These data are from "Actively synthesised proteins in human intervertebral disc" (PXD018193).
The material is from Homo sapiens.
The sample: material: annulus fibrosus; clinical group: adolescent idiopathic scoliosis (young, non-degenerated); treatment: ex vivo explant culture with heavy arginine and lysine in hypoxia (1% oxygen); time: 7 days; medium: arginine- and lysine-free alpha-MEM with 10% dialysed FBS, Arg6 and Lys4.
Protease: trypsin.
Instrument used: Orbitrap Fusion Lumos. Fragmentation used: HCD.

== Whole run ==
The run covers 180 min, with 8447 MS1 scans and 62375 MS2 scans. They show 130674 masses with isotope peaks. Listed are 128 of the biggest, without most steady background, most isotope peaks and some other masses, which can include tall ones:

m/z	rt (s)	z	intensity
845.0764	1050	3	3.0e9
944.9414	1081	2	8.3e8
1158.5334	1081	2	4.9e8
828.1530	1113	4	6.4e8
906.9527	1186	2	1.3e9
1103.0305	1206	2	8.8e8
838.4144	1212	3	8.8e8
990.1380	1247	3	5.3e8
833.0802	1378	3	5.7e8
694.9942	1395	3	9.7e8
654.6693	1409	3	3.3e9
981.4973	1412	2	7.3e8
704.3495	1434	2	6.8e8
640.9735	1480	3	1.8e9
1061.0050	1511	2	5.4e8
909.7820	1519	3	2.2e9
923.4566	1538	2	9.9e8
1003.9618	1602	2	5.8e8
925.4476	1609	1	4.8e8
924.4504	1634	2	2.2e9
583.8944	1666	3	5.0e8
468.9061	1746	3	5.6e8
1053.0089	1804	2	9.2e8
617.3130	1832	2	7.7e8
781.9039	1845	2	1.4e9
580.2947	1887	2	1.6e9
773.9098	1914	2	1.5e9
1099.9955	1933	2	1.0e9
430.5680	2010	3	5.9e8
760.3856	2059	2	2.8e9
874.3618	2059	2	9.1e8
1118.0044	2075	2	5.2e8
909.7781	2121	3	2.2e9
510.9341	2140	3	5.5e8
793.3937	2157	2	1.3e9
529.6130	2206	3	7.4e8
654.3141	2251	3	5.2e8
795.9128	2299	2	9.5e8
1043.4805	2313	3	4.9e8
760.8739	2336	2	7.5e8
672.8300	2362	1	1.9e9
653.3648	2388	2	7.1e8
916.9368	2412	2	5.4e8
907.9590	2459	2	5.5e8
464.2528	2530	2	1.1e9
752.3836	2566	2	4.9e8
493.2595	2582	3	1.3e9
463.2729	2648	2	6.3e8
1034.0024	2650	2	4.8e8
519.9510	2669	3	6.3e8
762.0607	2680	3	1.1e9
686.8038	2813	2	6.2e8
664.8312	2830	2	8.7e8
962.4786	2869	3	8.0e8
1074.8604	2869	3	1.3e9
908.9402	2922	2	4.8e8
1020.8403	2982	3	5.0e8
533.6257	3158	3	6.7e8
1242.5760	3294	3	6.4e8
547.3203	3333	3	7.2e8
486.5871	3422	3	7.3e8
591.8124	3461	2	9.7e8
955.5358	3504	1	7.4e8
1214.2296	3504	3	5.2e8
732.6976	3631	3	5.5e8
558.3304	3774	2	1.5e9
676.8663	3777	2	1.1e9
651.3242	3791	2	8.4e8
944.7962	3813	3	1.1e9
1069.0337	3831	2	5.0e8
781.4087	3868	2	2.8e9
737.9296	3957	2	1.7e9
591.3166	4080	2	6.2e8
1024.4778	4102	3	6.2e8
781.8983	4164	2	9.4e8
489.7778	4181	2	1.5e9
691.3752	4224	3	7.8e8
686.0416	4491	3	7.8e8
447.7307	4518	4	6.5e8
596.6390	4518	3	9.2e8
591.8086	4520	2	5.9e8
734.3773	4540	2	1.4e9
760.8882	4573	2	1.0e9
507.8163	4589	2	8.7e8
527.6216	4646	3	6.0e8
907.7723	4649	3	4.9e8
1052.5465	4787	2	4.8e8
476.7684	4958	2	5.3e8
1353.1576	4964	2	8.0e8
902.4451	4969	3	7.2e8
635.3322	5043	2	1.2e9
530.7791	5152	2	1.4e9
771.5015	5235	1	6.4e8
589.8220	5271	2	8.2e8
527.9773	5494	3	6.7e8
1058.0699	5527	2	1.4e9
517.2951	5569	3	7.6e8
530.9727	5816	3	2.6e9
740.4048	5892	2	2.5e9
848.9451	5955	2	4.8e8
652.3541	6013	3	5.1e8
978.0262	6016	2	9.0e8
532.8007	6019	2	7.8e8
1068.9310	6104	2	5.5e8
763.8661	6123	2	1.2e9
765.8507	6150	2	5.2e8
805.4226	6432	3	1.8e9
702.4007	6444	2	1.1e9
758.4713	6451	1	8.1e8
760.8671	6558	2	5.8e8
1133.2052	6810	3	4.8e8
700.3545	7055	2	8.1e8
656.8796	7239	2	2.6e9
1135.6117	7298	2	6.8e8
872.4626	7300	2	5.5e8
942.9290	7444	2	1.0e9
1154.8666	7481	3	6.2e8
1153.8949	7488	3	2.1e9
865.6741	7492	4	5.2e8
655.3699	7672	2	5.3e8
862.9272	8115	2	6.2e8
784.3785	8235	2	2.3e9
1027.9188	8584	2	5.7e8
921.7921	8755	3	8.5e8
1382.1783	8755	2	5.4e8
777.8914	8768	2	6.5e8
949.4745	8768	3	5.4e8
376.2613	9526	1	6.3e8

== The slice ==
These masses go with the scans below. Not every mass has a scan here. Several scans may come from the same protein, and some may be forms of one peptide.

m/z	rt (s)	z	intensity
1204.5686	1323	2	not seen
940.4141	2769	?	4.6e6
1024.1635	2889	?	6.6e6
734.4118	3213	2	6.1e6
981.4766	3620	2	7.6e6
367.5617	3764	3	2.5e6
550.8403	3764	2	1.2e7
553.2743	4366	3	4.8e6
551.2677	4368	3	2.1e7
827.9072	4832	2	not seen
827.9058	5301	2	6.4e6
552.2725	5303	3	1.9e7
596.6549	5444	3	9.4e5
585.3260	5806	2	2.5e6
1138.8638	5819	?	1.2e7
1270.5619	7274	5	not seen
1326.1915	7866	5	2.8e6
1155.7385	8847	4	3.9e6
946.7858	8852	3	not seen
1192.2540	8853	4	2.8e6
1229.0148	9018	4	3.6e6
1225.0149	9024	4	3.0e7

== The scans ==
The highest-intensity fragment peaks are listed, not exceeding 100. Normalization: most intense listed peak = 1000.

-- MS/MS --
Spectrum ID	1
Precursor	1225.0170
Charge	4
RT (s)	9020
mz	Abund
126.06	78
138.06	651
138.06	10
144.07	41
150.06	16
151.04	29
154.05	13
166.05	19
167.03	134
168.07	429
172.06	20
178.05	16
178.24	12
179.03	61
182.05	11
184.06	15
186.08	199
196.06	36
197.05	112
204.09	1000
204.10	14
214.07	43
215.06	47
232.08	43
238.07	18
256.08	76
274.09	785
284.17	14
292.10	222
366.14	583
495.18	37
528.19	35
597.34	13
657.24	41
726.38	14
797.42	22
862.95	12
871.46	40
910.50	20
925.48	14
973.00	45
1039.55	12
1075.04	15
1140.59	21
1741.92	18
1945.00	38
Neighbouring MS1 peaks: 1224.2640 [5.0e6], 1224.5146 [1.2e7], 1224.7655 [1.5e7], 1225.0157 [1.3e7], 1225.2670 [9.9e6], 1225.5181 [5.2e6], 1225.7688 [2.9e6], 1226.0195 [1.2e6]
Top candidate: GLGFNLTELAEAEIHK with an N-glycan of about 3155 Da, composition not settled
Confidence in the match: highly likely, 90%
Alternative assignments: n/a
From: Alpha-1-antiproteinase (SERPINA1, P34955, Bos taurus), a common contaminant
Peak identities: {"oxonium HexNAc fragment": 138.06, "oxonium HexNAc fragment": 144.07, "oxonium HexNAc-2H2O": 168.07, "oxonium HexNAc-H2O": 186.08, "oxonium HexNAc": 204.09, "oxonium NeuAc-H2O": 274.09, "y2": 284.17, "oxonium NeuAc": 292.10, "oxonium HexHexNAc": 366.14, "oxonium Hex2HexNAc": 528.19, "y5": 597.34, "oxonium HexHexNAcNeuAc": 657.24, "y6": 726.38, "y7": 797.42, "Y0^2": 871.46, "y8": 910.50, "Y1^2": 973.00, "y9": 1039.55, "y10": 1140.59, "Y0": 1741.92, "Y1": 1945.00}

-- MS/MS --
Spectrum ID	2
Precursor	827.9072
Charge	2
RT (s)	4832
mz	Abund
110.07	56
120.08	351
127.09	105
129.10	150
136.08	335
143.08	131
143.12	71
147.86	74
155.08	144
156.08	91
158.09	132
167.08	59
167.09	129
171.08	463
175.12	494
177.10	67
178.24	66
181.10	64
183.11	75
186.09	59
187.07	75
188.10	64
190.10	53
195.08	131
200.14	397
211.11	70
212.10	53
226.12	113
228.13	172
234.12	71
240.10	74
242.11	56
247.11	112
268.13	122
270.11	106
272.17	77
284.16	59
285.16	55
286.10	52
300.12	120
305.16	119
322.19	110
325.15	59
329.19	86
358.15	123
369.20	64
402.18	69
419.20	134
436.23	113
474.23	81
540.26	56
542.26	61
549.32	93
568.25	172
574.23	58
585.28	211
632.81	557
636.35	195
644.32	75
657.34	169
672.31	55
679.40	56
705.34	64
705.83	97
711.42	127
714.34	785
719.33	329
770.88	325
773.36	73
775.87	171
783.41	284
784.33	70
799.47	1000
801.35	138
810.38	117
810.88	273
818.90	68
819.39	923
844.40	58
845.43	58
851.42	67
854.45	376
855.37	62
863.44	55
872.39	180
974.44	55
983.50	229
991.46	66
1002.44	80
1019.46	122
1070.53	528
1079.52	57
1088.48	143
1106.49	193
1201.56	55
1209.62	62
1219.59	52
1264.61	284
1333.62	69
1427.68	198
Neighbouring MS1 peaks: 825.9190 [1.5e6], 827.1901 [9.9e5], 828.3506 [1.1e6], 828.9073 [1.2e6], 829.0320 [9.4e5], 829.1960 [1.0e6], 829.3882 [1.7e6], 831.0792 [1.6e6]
Top candidate: NLYH(cam)SEAFSINFR
Confidence in the match: highly likely, 90%
Alternative assignments: n/a
From: Alpha-1-antiproteinase (SERPINA1, P34955, Bos taurus), a common contaminant
Peak identities: {"immonium H": 110.07, "immonium F": 120.08, "immonium Y": 136.08, "y1-NH3": 158.09, "y1": 175.12, "a2": 200.14, "b2-NH3": 211.11, "b2": 228.13, "y2-NH3": 305.16, "y2": 322.19, "internal-YH(cam)": 358.15, "y3-NH3": 419.20, "y3": 436.23, "y4": 549.32, "b4-NH3": 568.25, "internal-YH(cam)SE": 574.23, "b4": 585.28, "y10^2": 632.81, "y5": 636.35, "a5": 644.32, "b5": 672.31, "y11-H2O^2": 705.34, "y11-NH3^2": 705.83, "y11^2": 714.34, "y12^2": 770.88, "a6": 773.36, "y6": 783.41, "b6-NH3": 784.33, "b6": 801.35, "p-H2O^2": 818.90, "p-NH3^2": 819.39, "a7": 844.40, "y7": 854.45, "b7-NH3": 855.37, "b7": 872.39, "y8": 983.50, "a8": 991.46, "b8-NH3": 1002.44, "b8": 1019.46, "y9": 1070.53, "b9-H2O": 1088.48, "b9": 1106.49, "b10-H2O": 1201.56, "y10": 1264.61, "b11": 1333.62, "y11": 1427.68}

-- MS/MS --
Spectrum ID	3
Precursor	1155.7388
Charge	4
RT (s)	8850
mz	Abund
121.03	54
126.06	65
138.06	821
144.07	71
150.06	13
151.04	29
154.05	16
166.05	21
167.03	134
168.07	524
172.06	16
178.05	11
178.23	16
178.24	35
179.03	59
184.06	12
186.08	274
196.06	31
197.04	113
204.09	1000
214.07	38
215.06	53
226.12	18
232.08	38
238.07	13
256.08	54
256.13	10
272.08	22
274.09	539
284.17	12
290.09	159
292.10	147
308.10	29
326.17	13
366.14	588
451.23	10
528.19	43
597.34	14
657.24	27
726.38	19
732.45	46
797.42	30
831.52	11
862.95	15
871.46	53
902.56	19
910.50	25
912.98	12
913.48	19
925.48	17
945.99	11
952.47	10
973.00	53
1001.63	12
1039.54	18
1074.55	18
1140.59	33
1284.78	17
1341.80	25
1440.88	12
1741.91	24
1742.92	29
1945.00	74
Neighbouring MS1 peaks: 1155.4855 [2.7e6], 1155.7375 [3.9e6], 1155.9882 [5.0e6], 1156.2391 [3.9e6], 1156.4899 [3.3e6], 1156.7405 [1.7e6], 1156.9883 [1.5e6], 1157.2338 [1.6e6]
Top candidate: GLGFN(HexNAc5Hex6NeuAc2NeuGc1)LTELAEAEIHK picked at isotope +1
Confidence in the match: highly likely, 90%
Alternative assignments: n/a
From: Alpha-1-antiproteinase (SERPINA1, P34955, Bos taurus), a common contaminant
Peak identities: {"oxonium HexNAc fragment": 138.06, "oxonium HexNAc fragment": 144.07, "oxonium HexNAc-2H2O": 168.07, "oxonium HexNAc-H2O": 186.08, "oxonium HexNAc": 204.09, "oxonium NeuAc-H2O": 274.09, "y2": 284.17, "oxonium NeuGc-H2O": 290.09, "oxonium NeuAc": 292.10, "oxonium NeuGc": 308.10, "oxonium HexHexNAc": 366.14, "internal-AEIH": 451.23, "oxonium Hex2HexNAc": 528.19, "y5": 597.34, "oxonium HexHexNAcNeuAc": 657.24, "y6": 726.38, "y7": 797.42, "Y0^2": 871.46, "y8": 910.50, "Y1^2": 973.00, "y9": 1039.54, "Y2^2": 1074.55, "y10": 1140.59, "Y0": 1741.91, "Y0 13C": 1742.92, "Y1": 1945.00}

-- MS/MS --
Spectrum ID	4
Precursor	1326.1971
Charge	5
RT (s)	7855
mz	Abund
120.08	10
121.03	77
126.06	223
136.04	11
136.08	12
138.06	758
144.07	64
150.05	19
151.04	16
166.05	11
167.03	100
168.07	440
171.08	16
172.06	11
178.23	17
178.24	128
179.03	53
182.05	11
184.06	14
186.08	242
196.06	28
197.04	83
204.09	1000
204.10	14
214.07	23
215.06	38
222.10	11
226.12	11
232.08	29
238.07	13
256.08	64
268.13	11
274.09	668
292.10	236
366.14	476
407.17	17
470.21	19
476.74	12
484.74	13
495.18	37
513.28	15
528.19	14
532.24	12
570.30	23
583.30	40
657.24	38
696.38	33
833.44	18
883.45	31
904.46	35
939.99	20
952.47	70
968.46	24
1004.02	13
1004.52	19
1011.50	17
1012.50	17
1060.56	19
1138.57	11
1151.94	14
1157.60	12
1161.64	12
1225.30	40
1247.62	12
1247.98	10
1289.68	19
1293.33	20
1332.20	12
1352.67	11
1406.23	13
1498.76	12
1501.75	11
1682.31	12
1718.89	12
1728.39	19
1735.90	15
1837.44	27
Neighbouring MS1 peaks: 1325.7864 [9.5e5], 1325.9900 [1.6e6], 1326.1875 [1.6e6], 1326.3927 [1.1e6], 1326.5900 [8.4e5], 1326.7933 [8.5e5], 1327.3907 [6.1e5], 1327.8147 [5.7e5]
Top candidate: GFQHLLHTLNQPNHQLQLTTGNGLFINESAK carrying about 3156 Da of N-glycan of unsettled composition
Confidence in the match: highly likely, 90%
Alternative assignments: n/a
From: Alpha-1-antiproteinase (SERPINA1, P34955, Bos taurus), a common contaminant
Peak identities: {"immonium F": 120.08, "oxonium HexNAc fragment": 138.06, "oxonium HexNAc fragment": 144.07, "oxonium HexNAc-2H2O": 168.07, "oxonium HexNAc-H2O": 186.08, "oxonium HexNAc": 204.09, "internal-QP": 226.12, "oxonium HexHexNAc": 366.14, "b4": 470.21, "oxonium Hex2HexNAc": 528.19, "b5": 583.30, "b6": 696.38, "b7": 833.44, "b15^2": 883.45, "b16^2": 939.99, "b17^2": 1004.02, "b17^2 13C": 1004.52, "b18^2": 1060.56, "Y0^3": 1157.60, "b10": 1161.64, "Y1^3": 1225.30, "b11": 1289.68, "b24^2": 1332.20, "Y0^2": 1735.90, "Y1^2": 1837.44}

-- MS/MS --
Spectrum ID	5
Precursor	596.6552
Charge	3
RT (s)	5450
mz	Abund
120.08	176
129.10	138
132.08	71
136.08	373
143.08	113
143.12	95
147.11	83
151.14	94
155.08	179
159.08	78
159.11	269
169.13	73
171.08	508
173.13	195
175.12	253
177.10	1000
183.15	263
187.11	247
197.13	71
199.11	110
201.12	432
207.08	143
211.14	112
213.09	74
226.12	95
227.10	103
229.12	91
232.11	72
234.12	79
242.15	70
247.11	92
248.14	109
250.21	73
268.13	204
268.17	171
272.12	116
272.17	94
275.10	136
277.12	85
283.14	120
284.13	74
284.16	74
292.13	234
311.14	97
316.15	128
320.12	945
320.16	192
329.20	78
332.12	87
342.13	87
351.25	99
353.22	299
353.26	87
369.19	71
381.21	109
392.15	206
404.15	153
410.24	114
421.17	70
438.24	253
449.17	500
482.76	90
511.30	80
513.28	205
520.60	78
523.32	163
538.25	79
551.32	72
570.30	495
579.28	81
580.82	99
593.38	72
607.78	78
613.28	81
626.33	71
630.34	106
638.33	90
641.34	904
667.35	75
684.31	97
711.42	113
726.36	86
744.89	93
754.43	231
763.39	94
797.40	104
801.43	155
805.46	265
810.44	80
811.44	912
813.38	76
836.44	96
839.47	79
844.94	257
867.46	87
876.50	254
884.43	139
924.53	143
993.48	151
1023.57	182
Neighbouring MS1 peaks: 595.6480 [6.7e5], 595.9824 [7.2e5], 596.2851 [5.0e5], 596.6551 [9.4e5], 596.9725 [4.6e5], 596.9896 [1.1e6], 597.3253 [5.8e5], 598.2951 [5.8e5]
Top candidate: VSLDVNHFAPDELTVK(+4)
Confidence in the match: highly likely, 90%
Alternative assignments: n/a
From: Heat shock protein beta-1 (HSPB1, P04792)
Peak identities: {"immonium F": 120.08, "y1": 151.14, "a2": 159.11, "b2": 187.11, "y2": 250.21, "y3": 351.25, "y10^2": 580.82, "y5": 593.38, "y13^2": 744.89, "y14^2": 801.43, "y7": 805.46, "y15-NH3^2": 836.44, "y15^2": 844.94, "y8": 876.50, "y9": 1023.57}

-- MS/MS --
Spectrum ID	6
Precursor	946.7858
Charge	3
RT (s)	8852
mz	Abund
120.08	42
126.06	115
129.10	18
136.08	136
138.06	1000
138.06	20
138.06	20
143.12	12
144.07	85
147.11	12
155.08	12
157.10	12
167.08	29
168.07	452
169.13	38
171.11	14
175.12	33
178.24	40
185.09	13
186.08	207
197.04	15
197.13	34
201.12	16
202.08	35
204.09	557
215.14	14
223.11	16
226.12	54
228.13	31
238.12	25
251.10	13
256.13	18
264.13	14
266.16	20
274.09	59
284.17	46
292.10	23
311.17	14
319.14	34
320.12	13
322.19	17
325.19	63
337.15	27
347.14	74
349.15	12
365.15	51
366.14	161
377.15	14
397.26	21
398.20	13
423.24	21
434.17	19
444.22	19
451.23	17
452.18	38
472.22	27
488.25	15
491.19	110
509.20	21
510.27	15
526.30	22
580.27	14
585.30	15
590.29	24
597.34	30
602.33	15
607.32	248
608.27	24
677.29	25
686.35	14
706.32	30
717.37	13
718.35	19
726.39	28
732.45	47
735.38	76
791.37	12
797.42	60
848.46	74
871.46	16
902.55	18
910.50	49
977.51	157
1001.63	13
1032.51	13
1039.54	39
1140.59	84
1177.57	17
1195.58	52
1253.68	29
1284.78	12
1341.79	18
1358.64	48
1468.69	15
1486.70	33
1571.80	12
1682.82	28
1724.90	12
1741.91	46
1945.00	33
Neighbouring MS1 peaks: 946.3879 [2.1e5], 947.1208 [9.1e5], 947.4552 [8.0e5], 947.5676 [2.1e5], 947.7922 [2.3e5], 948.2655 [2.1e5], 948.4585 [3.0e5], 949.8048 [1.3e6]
Top candidate: GLGFNLTELAEAEIHK carrying about 1095 Da of N-glycan of unsettled composition, taking the precursor as the M+1 isotope peak
Confidence in the match: highly likely, 90%
Alternative assignments: n/a
From: Alpha-1-antiproteinase (SERPINA1, P34955, Bos taurus), a common contaminant
Peak identities: {"immonium F": 120.08, "y1-H2O": 129.10, "oxonium HexNAc fragment": 138.06, "a2": 143.12, "oxonium HexNAc fragment": 144.07, "y1": 147.11, "oxonium HexNAc-2H2O": 168.07, "b2": 171.11, "oxonium HexNAc-H2O": 186.08, "internal-LT-H2O": 197.13, "oxonium HexNAc": 204.09, "internal-LT": 215.14, "b3": 228.13, "y2-H2O": 266.16, "y2": 284.17, "internal-GFN": 319.14, "oxonium HexHexNAc": 366.14, "y3": 397.26, "internal-AEIH": 451.23, "b5-NH3": 472.22, "y4": 526.30, "b6-NH3": 585.30, "y5": 597.34, "b6": 602.33, "b7-NH3": 686.35, "y6": 726.39, "y7": 797.42, "Y0^2": 871.46, "y8": 910.50, "y9": 1039.54, "y10": 1140.59, "y11": 1253.68, "y14": 1571.80, "Y0": 1741.91, "Y1": 1945.00}

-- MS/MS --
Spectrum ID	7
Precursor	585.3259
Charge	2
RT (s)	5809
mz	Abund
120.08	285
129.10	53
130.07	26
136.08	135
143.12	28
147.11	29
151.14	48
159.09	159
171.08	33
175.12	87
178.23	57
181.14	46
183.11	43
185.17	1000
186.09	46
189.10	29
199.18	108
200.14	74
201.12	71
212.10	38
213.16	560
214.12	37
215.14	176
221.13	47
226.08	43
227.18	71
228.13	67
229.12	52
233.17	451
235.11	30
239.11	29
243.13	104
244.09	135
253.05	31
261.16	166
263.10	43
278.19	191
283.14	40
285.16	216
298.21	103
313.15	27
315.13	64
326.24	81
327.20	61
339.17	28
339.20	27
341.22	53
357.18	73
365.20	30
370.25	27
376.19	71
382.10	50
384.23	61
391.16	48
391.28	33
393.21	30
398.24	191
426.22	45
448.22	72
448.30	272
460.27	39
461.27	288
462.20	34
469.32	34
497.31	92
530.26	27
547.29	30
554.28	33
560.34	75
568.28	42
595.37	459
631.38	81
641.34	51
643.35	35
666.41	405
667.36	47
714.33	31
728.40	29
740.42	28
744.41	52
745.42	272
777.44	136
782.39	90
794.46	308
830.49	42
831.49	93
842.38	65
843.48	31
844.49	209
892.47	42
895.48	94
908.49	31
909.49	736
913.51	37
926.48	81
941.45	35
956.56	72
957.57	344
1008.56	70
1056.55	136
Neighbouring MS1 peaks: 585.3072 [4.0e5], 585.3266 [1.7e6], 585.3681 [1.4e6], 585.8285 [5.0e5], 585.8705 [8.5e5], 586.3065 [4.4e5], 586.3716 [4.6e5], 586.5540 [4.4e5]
Top candidate: LFDQAFGLPR(+6)
Confidence in the match: almost certain, 99%
Alternative assignments: n/a
From: Heat shock protein beta-1 (HSPB1, P04792)
Peak identities: {"immonium F": 120.08, "y1": 181.14, "a2": 233.17, "b2": 261.16, "y2": 278.19, "internal-DQA": 315.13, "b3": 376.19, "internal-FDQ": 391.16, "y3": 391.28, "y4": 448.30, "internal-FDQA": 462.20, "y5": 595.37, "y6": 666.41, "y7-NH3": 777.44, "y7": 794.46, "b8": 892.47, "y8": 909.49}

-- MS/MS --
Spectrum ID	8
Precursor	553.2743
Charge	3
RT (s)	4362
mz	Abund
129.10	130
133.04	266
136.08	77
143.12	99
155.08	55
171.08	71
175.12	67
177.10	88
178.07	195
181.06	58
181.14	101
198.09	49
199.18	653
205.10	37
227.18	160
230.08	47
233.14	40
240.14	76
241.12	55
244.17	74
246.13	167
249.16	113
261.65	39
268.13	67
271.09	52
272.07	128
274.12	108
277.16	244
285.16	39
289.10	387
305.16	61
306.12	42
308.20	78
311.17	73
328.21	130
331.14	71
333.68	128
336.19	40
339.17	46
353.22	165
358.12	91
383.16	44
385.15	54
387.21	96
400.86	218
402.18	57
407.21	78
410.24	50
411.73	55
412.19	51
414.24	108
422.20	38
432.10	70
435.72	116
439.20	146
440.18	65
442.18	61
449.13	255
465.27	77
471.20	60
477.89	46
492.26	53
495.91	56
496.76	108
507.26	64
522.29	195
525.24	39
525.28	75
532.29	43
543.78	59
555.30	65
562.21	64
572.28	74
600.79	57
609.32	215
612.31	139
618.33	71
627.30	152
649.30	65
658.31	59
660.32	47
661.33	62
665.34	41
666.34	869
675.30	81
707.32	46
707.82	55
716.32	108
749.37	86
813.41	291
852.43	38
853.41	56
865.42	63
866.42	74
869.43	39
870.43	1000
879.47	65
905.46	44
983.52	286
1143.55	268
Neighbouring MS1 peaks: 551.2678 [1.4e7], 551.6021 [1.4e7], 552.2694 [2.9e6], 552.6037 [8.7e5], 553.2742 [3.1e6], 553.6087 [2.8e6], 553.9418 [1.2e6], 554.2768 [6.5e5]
Top candidate: LLC(cam)QC(cam)LGFGSGHFR(+6)
Confidence in the match: almost certain, 99%
Alternative assignments: n/a
From: Fibronectin (FN1, P02751)
Peak identities: {"immonium C(cam)": 133.04, "internal-GF-CO": 177.10, "y1": 181.14, "a2": 199.18, "internal-GF": 205.10, "b2": 227.18, "y3^2": 233.14, "internal-LC(cam)-CO": 246.13, "y4^2": 261.65, "internal-LC(cam)": 274.12, "internal-C(cam)Q": 289.10, "y5^2": 305.16, "y2": 328.21, "internal-C(cam)LG": 331.14, "y6^2": 333.68, "b3": 387.21, "internal-LC(cam)Q": 402.18, "y7^2": 407.21, "y8^2": 435.72, "internal-C(cam)QC(cam)": 449.13, "y3": 465.27, "y12^3": 477.89, "y9^2": 492.26, "y4": 522.29, "internal-LC(cam)QC(cam)": 562.21, "y10^2": 572.28, "y5": 609.32, "y11-H2O^2": 627.30, "y6": 666.34, "b5": 675.30, "y12-H2O^2": 707.32, "y12-NH3^2": 707.82, "y12^2": 716.32, "y7": 813.41, "y8-H2O": 852.43, "y8-NH3": 853.41, "y8": 870.43, "y9": 983.52, "y10": 1143.55}

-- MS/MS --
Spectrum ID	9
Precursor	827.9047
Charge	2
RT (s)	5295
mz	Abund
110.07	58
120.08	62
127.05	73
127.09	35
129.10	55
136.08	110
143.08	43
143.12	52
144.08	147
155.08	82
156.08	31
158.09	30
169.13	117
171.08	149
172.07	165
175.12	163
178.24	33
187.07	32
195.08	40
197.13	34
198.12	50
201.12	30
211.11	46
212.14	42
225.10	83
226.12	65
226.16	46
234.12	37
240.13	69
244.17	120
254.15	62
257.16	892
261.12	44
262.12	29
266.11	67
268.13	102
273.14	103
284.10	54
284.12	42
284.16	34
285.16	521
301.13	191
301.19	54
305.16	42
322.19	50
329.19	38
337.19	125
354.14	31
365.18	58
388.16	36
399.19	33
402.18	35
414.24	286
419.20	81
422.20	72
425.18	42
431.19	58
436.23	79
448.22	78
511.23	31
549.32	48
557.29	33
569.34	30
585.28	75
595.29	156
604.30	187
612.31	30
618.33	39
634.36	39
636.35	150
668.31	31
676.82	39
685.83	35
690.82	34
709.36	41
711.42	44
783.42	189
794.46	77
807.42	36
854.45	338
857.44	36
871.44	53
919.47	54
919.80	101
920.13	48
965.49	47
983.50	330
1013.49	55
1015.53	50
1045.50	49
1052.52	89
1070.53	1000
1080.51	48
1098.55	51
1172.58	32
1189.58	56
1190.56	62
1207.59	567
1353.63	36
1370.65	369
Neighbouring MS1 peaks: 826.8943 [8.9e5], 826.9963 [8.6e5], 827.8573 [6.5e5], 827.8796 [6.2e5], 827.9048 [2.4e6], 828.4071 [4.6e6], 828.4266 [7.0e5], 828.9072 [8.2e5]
Same precursor as scan 2, but 8 min later. A modification may sit on another residue here, which would move the fragments between the two sites. The peaks in common include that scan's y2, y3, y4, y5, y6, y7, y8 and y9.
Top candidate: (cam)-NLYHSEAFSINFR
Confidence in the match: highly likely, 90%
Alternative assignments: n/a
From: Alpha-1-antiproteinase (SERPINA1, P34955, Bos taurus), a common contaminant
Peak identities: {"immonium H": 110.07, "immonium F": 120.08, "immonium Y": 136.08, "a1": 144.08, "y1-NH3": 158.09, "b1": 172.07, "y1": 175.12, "internal-SI": 201.12, "internal-HS": 225.10, "internal-NF-CO": 234.12, "a2": 257.16, "internal-NF": 262.12, "b2-NH3": 268.13, "internal-YH-CO": 273.14, "b2": 285.16, "internal-YH": 301.13, "y2-NH3": 305.16, "y2": 322.19, "internal-HSE": 354.14, "internal-YHS": 388.16, "y3-NH3": 419.20, "internal-HSEA": 425.18, "b3-NH3": 431.19, "y3": 436.23, "b3": 448.22, "y4": 549.32, "a4": 557.29, "b4": 585.28, "y10-H2O^2": 595.29, "y10^2": 604.30, "y5": 636.35, "y11-H2O^2": 676.82, "y11^2": 685.83, "y6": 783.42, "y7": 854.45, "y8-H2O": 965.49, "y8": 983.50, "y9-H2O": 1052.52, "y9": 1070.53, "y10-H2O": 1189.58, "y10-NH3": 1190.56, "y10": 1207.59, "y11-NH3": 1353.63, "y11": 1370.65}

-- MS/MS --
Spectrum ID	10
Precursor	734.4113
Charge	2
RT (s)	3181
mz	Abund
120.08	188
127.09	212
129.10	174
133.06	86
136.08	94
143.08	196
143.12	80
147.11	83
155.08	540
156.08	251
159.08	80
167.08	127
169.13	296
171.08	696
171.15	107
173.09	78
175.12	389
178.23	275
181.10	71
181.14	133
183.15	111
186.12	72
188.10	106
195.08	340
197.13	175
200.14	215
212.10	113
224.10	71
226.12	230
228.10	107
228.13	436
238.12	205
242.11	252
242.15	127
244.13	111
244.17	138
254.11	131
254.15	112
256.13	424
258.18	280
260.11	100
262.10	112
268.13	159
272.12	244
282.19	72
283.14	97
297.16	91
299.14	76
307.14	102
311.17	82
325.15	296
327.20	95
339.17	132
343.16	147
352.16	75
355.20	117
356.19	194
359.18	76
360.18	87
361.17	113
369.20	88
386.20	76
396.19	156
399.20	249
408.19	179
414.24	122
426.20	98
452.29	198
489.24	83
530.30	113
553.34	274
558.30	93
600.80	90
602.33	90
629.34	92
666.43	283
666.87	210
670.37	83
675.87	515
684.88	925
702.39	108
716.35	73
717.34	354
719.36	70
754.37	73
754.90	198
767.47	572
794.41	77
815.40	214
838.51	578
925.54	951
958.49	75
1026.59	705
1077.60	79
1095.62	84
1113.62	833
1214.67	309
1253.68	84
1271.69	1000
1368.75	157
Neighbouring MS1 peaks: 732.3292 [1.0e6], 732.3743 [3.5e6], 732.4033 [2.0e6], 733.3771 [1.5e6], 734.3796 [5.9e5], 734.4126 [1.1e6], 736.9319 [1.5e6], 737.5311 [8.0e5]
Top candidate: VPGTSTSATLTGLTR(+6)
Confidence in the match: almost certain, 99%
Alternative assignments: n/a
From: Fibronectin (FN1, P02751)
Peak identities: {"a2": 169.13, "y1": 181.14, "b2": 197.13, "internal-PGT-H2O": 238.12, "b3": 254.15, "internal-PGT": 256.13, "y2": 282.19, "a4": 327.20, "internal-PGTS": 343.16, "b4": 355.20, "internal-TSAT": 361.17, "y4": 452.29, "y5": 553.34, "y6": 666.43, "y14-H2O^2": 675.87, "y14^2": 684.88, "y7": 767.47, "y8": 838.51, "y9": 925.54, "y10": 1026.59, "y11-H2O": 1095.62, "y11": 1113.62, "y12": 1214.67, "y13-H2O": 1253.68, "y13": 1271.69, "y14": 1368.75}

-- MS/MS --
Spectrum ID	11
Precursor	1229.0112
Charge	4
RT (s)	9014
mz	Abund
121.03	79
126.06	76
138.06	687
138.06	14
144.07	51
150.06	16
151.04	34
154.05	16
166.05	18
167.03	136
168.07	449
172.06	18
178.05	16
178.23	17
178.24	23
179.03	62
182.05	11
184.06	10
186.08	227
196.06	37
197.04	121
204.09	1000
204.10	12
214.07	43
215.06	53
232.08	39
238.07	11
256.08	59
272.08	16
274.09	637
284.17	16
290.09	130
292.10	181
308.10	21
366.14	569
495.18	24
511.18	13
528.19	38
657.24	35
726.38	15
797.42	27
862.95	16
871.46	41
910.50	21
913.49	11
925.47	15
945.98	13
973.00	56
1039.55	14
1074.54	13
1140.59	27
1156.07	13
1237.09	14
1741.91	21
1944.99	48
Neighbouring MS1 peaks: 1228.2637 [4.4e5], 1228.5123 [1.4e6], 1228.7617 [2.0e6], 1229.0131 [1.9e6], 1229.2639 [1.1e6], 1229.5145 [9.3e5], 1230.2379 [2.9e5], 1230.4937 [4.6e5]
Top candidate: GLGFNLTELAEAEIHK with an N-glycan of about 3171 Da, composition not settled
Confidence in the match: highly likely, 90%
Alternative assignments: n/a
From: Alpha-1-antiproteinase (SERPINA1, P34955, Bos taurus), a common contaminant
Peak identities: {"oxonium HexNAc fragment": 138.06, "oxonium HexNAc fragment": 144.07, "oxonium HexNAc-2H2O": 168.07, "oxonium HexNAc-H2O": 186.08, "oxonium HexNAc": 204.09, "oxonium NeuAc-H2O": 274.09, "y2": 284.17, "oxonium NeuAc": 292.10, "oxonium HexHexNAc": 366.14, "oxonium Hex2HexNAc": 528.19, "oxonium HexHexNAcNeuAc": 657.24, "y6": 726.38, "y7": 797.42, "Y0^2": 871.46, "y8": 910.50, "Y1^2": 973.00, "y9": 1039.55, "Y2^2": 1074.54, "y10": 1140.59, "Y0": 1741.91, "Y1": 1944.99}

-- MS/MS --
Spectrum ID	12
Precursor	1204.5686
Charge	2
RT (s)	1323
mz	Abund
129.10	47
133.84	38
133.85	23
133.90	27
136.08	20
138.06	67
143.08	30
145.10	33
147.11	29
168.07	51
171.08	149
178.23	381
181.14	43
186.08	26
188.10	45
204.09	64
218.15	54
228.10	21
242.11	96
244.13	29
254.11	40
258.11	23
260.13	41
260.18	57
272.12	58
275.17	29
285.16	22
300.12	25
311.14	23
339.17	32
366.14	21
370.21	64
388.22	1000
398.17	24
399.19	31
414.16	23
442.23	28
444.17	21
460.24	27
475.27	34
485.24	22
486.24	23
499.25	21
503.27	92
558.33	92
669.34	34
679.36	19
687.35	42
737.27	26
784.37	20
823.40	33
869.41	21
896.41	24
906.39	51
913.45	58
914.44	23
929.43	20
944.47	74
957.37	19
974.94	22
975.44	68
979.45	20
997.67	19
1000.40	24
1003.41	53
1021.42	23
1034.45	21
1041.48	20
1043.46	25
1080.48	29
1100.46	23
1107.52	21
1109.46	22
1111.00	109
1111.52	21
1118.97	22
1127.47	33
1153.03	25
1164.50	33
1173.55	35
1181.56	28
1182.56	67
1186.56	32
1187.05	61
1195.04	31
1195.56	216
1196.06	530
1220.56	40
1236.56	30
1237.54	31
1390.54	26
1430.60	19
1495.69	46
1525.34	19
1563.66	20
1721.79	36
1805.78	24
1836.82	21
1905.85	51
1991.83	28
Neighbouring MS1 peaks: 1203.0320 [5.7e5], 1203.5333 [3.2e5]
Top candidate: R(+6)PGGEPSPEGTTGQSYNQYSQR(+6)
Confidence in the match: more likely than not, 75%
Alternative assignments: n/a
From: Fibronectin (FN1, P02751), if the peptide is right
Peak identities: {"immonium Y": 136.08, "y1": 181.14, "internal-GTT-H2O": 242.11, "internal-GTT": 260.13, "b2": 260.18, "a5": 475.27, "b5-NH3": 486.24, "b5": 503.27, "b7-H2O": 669.34, "b7": 687.35, "y6-NH3": 784.37, "b9": 913.45, "p-H2O^2": 1195.56, "p-NH3^2": 1196.06, "y10": 1236.56, "y13": 1495.69, "b17": 1721.79, "y17": 1905.85}

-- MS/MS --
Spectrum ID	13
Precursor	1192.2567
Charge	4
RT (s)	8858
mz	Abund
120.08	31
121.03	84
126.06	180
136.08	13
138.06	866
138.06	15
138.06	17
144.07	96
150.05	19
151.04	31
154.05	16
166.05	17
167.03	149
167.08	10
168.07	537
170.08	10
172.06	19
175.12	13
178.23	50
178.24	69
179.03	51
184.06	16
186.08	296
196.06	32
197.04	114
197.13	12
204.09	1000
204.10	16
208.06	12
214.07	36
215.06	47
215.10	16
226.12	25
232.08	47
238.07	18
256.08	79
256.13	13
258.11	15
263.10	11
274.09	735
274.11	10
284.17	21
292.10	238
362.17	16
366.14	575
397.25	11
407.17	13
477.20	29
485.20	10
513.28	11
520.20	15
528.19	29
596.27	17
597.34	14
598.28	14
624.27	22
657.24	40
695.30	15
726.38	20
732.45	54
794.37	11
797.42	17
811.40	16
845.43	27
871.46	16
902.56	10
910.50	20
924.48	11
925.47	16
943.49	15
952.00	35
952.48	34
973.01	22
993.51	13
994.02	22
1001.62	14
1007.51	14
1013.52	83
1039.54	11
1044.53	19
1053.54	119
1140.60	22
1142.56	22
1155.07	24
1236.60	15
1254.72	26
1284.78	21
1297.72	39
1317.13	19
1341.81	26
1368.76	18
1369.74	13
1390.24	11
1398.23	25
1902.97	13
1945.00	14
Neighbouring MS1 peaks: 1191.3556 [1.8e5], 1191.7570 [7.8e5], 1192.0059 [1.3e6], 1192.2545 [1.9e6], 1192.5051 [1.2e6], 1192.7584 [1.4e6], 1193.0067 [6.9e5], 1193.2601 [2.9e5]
Top candidate: GLGFNLTELAEAEIHK carrying about 3024 Da of N-glycan of unsettled composition
Confidence in the match: highly likely, 90%
Alternative assignments: n/a
From: Alpha-1-antiproteinase (SERPINA1, P34955, Bos taurus), a common contaminant
Peak identities: {"immonium F": 120.08, "oxonium HexNAc fragment": 138.06, "oxonium HexNAc fragment": 144.07, "oxonium HexNAc-2H2O": 168.07, "oxonium HexNAc-H2O": 186.08, "oxonium HexNAc": 204.09, "oxonium NeuAc-H2O": 274.09, "y2": 284.17, "oxonium NeuAc": 292.10, "oxonium HexHexNAc": 366.14, "y3": 397.25, "oxonium Hex2HexNAc": 528.19, "y5": 597.34, "oxonium HexHexNAcNeuAc": 657.24, "y6": 726.38, "y7": 797.42, "Y0^2": 871.46, "y8": 910.50, "Y1^2": 973.01, "y9": 1039.54, "y10": 1140.60, "Y4^2": 1236.60, "Y1": 1945.00}

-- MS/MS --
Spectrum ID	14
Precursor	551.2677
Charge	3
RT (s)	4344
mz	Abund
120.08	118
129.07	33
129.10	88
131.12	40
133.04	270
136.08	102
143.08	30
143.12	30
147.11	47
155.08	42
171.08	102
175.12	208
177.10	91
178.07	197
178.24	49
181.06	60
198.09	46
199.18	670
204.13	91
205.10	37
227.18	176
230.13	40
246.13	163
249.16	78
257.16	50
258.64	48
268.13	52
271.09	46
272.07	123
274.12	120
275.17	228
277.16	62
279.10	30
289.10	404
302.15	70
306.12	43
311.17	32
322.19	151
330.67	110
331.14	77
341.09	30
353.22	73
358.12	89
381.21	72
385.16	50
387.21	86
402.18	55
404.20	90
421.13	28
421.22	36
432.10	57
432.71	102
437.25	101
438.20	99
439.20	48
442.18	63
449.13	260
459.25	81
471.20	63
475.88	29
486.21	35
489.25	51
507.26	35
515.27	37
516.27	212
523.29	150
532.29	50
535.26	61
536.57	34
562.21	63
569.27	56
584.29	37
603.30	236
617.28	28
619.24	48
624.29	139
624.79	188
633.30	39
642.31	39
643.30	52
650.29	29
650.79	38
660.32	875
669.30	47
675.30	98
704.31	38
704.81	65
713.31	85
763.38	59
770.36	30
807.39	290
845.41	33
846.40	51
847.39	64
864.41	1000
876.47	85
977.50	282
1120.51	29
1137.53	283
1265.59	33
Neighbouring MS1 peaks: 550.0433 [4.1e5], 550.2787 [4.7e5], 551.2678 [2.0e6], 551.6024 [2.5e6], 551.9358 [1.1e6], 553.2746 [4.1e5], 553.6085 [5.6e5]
Compared with scan 8, this peptide measures about 6.02 Da lighter. The peaks in common include scan 8's b2, b3 and b5. Moved by the same mass, divided by the ion's charge: scan 8's y1 to 175.12, y2 to 322.19, y3 to 459.25, y3^2 to 230.13, y4 to 516.27.
Top candidate: LLC(cam)QC(cam)LGFGSGHFR
Confidence in the match: almost certain, 99%
Alternative assignments: n/a
From: Fibronectin (FN1, P02751)
Peak identities: {"immonium F": 120.08, "immonium C(cam)": 133.04, "y1": 175.12, "internal-GF-CO": 177.10, "a2": 199.18, "internal-GF": 205.10, "b2": 227.18, "y3^2": 230.13, "internal-LC(cam)-CO": 246.13, "y4^2": 258.64, "internal-LC(cam)": 274.12, "internal-C(cam)Q": 289.10, "y5^2": 302.15, "y2": 322.19, "y6^2": 330.67, "internal-C(cam)LG": 331.14, "b3": 387.21, "internal-LC(cam)Q": 402.18, "y7^2": 404.20, "y8^2": 432.71, "internal-C(cam)QC(cam)": 449.13, "y3": 459.25, "y12^3": 475.88, "y9^2": 489.25, "b4": 515.27, "y4": 516.27, "internal-LC(cam)QC(cam)": 562.21, "y10^2": 569.27, "y5": 603.30, "y11-H2O^2": 624.29, "y11-NH3^2": 624.79, "y6-H2O": 642.31, "y6-NH3": 643.30, "y6": 660.32, "b5": 675.30, "y12-H2O^2": 704.31, "y12-NH3^2": 704.81, "y12^2": 713.31, "y7": 807.39, "b7": 845.41, "y8-H2O": 846.40, "y8-NH3": 847.39, "y8": 864.41, "y9": 977.50, "y10": 1137.53, "y11": 1265.59}

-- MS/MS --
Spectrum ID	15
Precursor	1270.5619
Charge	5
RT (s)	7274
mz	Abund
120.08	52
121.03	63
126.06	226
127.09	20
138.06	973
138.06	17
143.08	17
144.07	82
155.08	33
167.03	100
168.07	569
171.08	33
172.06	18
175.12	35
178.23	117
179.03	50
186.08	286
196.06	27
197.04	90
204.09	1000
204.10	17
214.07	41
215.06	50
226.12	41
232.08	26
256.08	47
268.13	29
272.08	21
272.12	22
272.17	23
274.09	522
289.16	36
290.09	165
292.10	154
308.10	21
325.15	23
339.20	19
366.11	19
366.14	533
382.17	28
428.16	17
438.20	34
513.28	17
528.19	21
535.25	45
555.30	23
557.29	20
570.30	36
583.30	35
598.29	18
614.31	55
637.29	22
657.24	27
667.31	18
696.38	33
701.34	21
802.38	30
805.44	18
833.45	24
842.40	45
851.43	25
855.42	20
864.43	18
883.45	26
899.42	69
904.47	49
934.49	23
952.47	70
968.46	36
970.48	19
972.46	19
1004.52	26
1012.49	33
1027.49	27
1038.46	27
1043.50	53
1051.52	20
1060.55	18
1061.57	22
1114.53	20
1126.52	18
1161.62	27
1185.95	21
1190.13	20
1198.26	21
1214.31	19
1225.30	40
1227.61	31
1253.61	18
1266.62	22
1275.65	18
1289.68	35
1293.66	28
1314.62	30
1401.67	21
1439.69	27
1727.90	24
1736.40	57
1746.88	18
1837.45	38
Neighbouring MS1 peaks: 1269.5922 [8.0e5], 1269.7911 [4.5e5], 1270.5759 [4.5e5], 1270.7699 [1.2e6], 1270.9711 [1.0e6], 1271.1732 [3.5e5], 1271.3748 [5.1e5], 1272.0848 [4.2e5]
Top candidate: no peptide assigned

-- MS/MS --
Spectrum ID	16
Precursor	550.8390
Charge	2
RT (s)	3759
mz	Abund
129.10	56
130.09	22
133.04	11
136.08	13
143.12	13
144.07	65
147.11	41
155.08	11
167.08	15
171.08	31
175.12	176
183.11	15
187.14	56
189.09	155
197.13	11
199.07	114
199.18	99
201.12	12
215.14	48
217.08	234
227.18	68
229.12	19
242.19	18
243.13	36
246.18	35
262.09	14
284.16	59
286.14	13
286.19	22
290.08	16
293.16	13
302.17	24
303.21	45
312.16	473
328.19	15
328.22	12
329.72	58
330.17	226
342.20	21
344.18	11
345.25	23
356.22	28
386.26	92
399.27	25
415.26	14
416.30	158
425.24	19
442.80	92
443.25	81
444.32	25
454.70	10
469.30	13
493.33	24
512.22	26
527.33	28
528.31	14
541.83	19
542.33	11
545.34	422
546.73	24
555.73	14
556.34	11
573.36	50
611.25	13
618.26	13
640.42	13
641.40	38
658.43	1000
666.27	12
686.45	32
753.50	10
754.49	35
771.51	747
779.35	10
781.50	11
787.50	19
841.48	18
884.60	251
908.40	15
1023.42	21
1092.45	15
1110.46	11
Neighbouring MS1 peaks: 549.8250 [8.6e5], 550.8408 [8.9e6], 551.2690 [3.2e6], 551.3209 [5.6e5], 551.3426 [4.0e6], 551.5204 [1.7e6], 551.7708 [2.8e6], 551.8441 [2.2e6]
Top candidate: ESIILKLER
Confidence in the match: highly likely, 85%
Alternative assignments: n/a
Peak identities: {"y1": 175.12, "internal-SI-H2O": 183.11, "a2": 189.09, "b2-H2O": 199.07, "internal-II-CO": 199.18, "internal-SI": 201.12, "internal-LE-CO": 215.14, "b2": 217.08, "internal-II": 227.18, "internal-LK": 242.19, "internal-LE": 243.13, "a3": 302.17, "b3-H2O": 312.16, "y5^2": 329.72, "b3": 330.17, "y6^2": 386.26, "a4": 415.26, "b4-H2O": 425.24, "y7^2": 442.80, "b4": 443.25, "y4-H2O": 527.33, "y4-NH3": 528.31, "p-H2O^2": 541.83, "p-NH3^2": 542.33, "y4": 545.34, "b5": 556.34, "y5-H2O": 640.42, "y5-NH3": 641.40, "y5": 658.43, "y6-H2O": 753.50, "y6-NH3": 754.49, "y6": 771.51, "y7": 884.60}

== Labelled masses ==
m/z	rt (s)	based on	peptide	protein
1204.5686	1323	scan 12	R(+6)PGGEPSPEGTTGQSYNQYSQR(+6) (uncertain)	FN1, if the peptide is right
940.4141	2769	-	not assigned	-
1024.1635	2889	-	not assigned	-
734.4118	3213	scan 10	VPGTSTSATLTGLTR(+6)	FN1
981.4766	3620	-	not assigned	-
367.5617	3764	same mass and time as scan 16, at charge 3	ESIILKLER	-
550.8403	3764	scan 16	ESIILKLER	-
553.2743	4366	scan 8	LLC(cam)QC(cam)LGFGSGHFR(+6)	FN1
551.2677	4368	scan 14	LLC(cam)QC(cam)LGFGSGHFR	FN1
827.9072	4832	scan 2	NLYH(cam)SEAFSINFR	SERPINA1 of Bos taurus, a contaminant
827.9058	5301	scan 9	(cam)-NLYHSEAFSINFR	SERPINA1 of Bos taurus, a contaminant
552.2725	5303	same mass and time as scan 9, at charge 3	(cam)-NLYHSEAFSINFR	SERPINA1 of Bos taurus, a contaminant
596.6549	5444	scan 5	VSLDVNHFAPDELTVK(+4)	HSPB1
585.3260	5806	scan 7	LFDQAFGLPR(+6)	HSPB1
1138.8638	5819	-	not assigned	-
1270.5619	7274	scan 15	not assigned	-
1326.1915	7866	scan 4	GFQHLLHTLNQPNHQLQLTTGNGLFINESAK, glycosylated (about 3156 Da of glycan, composition uncertain)	SERPINA1 of Bos taurus, a contaminant
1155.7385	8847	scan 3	GLGFN(HexNAc5Hex6NeuAc2NeuGc1)LTELAEAEIHK picked at isotope +1	SERPINA1 of Bos taurus, a contaminant
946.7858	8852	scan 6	GLGFNLTELAEAEIHK, glycosylated (about 1095 Da of glycan, composition uncertain), taking the precursor as the M+1 isotope peak	SERPINA1 of Bos taurus, a contaminant
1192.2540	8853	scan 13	GLGFNLTELAEAEIHK carrying about 3024 Da of N-glycan of unsettled composition	SERPINA1 of Bos taurus, a contaminant
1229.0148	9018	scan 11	GLGFNLTELAEAEIHK, glycosylated (about 3171 Da of glycan, composition uncertain)	SERPINA1 of Bos taurus, a contaminant
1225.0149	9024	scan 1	GLGFNLTELAEAEIHK with an N-glycan of about 3155 Da, composition not settled	SERPINA1 of Bos taurus, a contaminant

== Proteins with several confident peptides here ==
- Scans 1, 2, 3, 4, 6, 9, 11 and 13: 3 peptides of Alpha-1-antiproteinase (SERPINA1, P34955, Bos taurus), a common contaminant. These scans cover residues 101-147 and 158-170 of its 416 residues.
- Scans 5 and 7: 2 peptides of Heat shock protein beta-1 (HSPB1, P04792). These scans cover residues 28-37 and 97-112 of its 205 residues.
- Scans 8, 10 and 14: 2 peptides of Fibronectin (FN1, P02751). These scans cover residues 2241-2255 and 2322-2335 of its 2477 residues. Scan 12 may belong here too.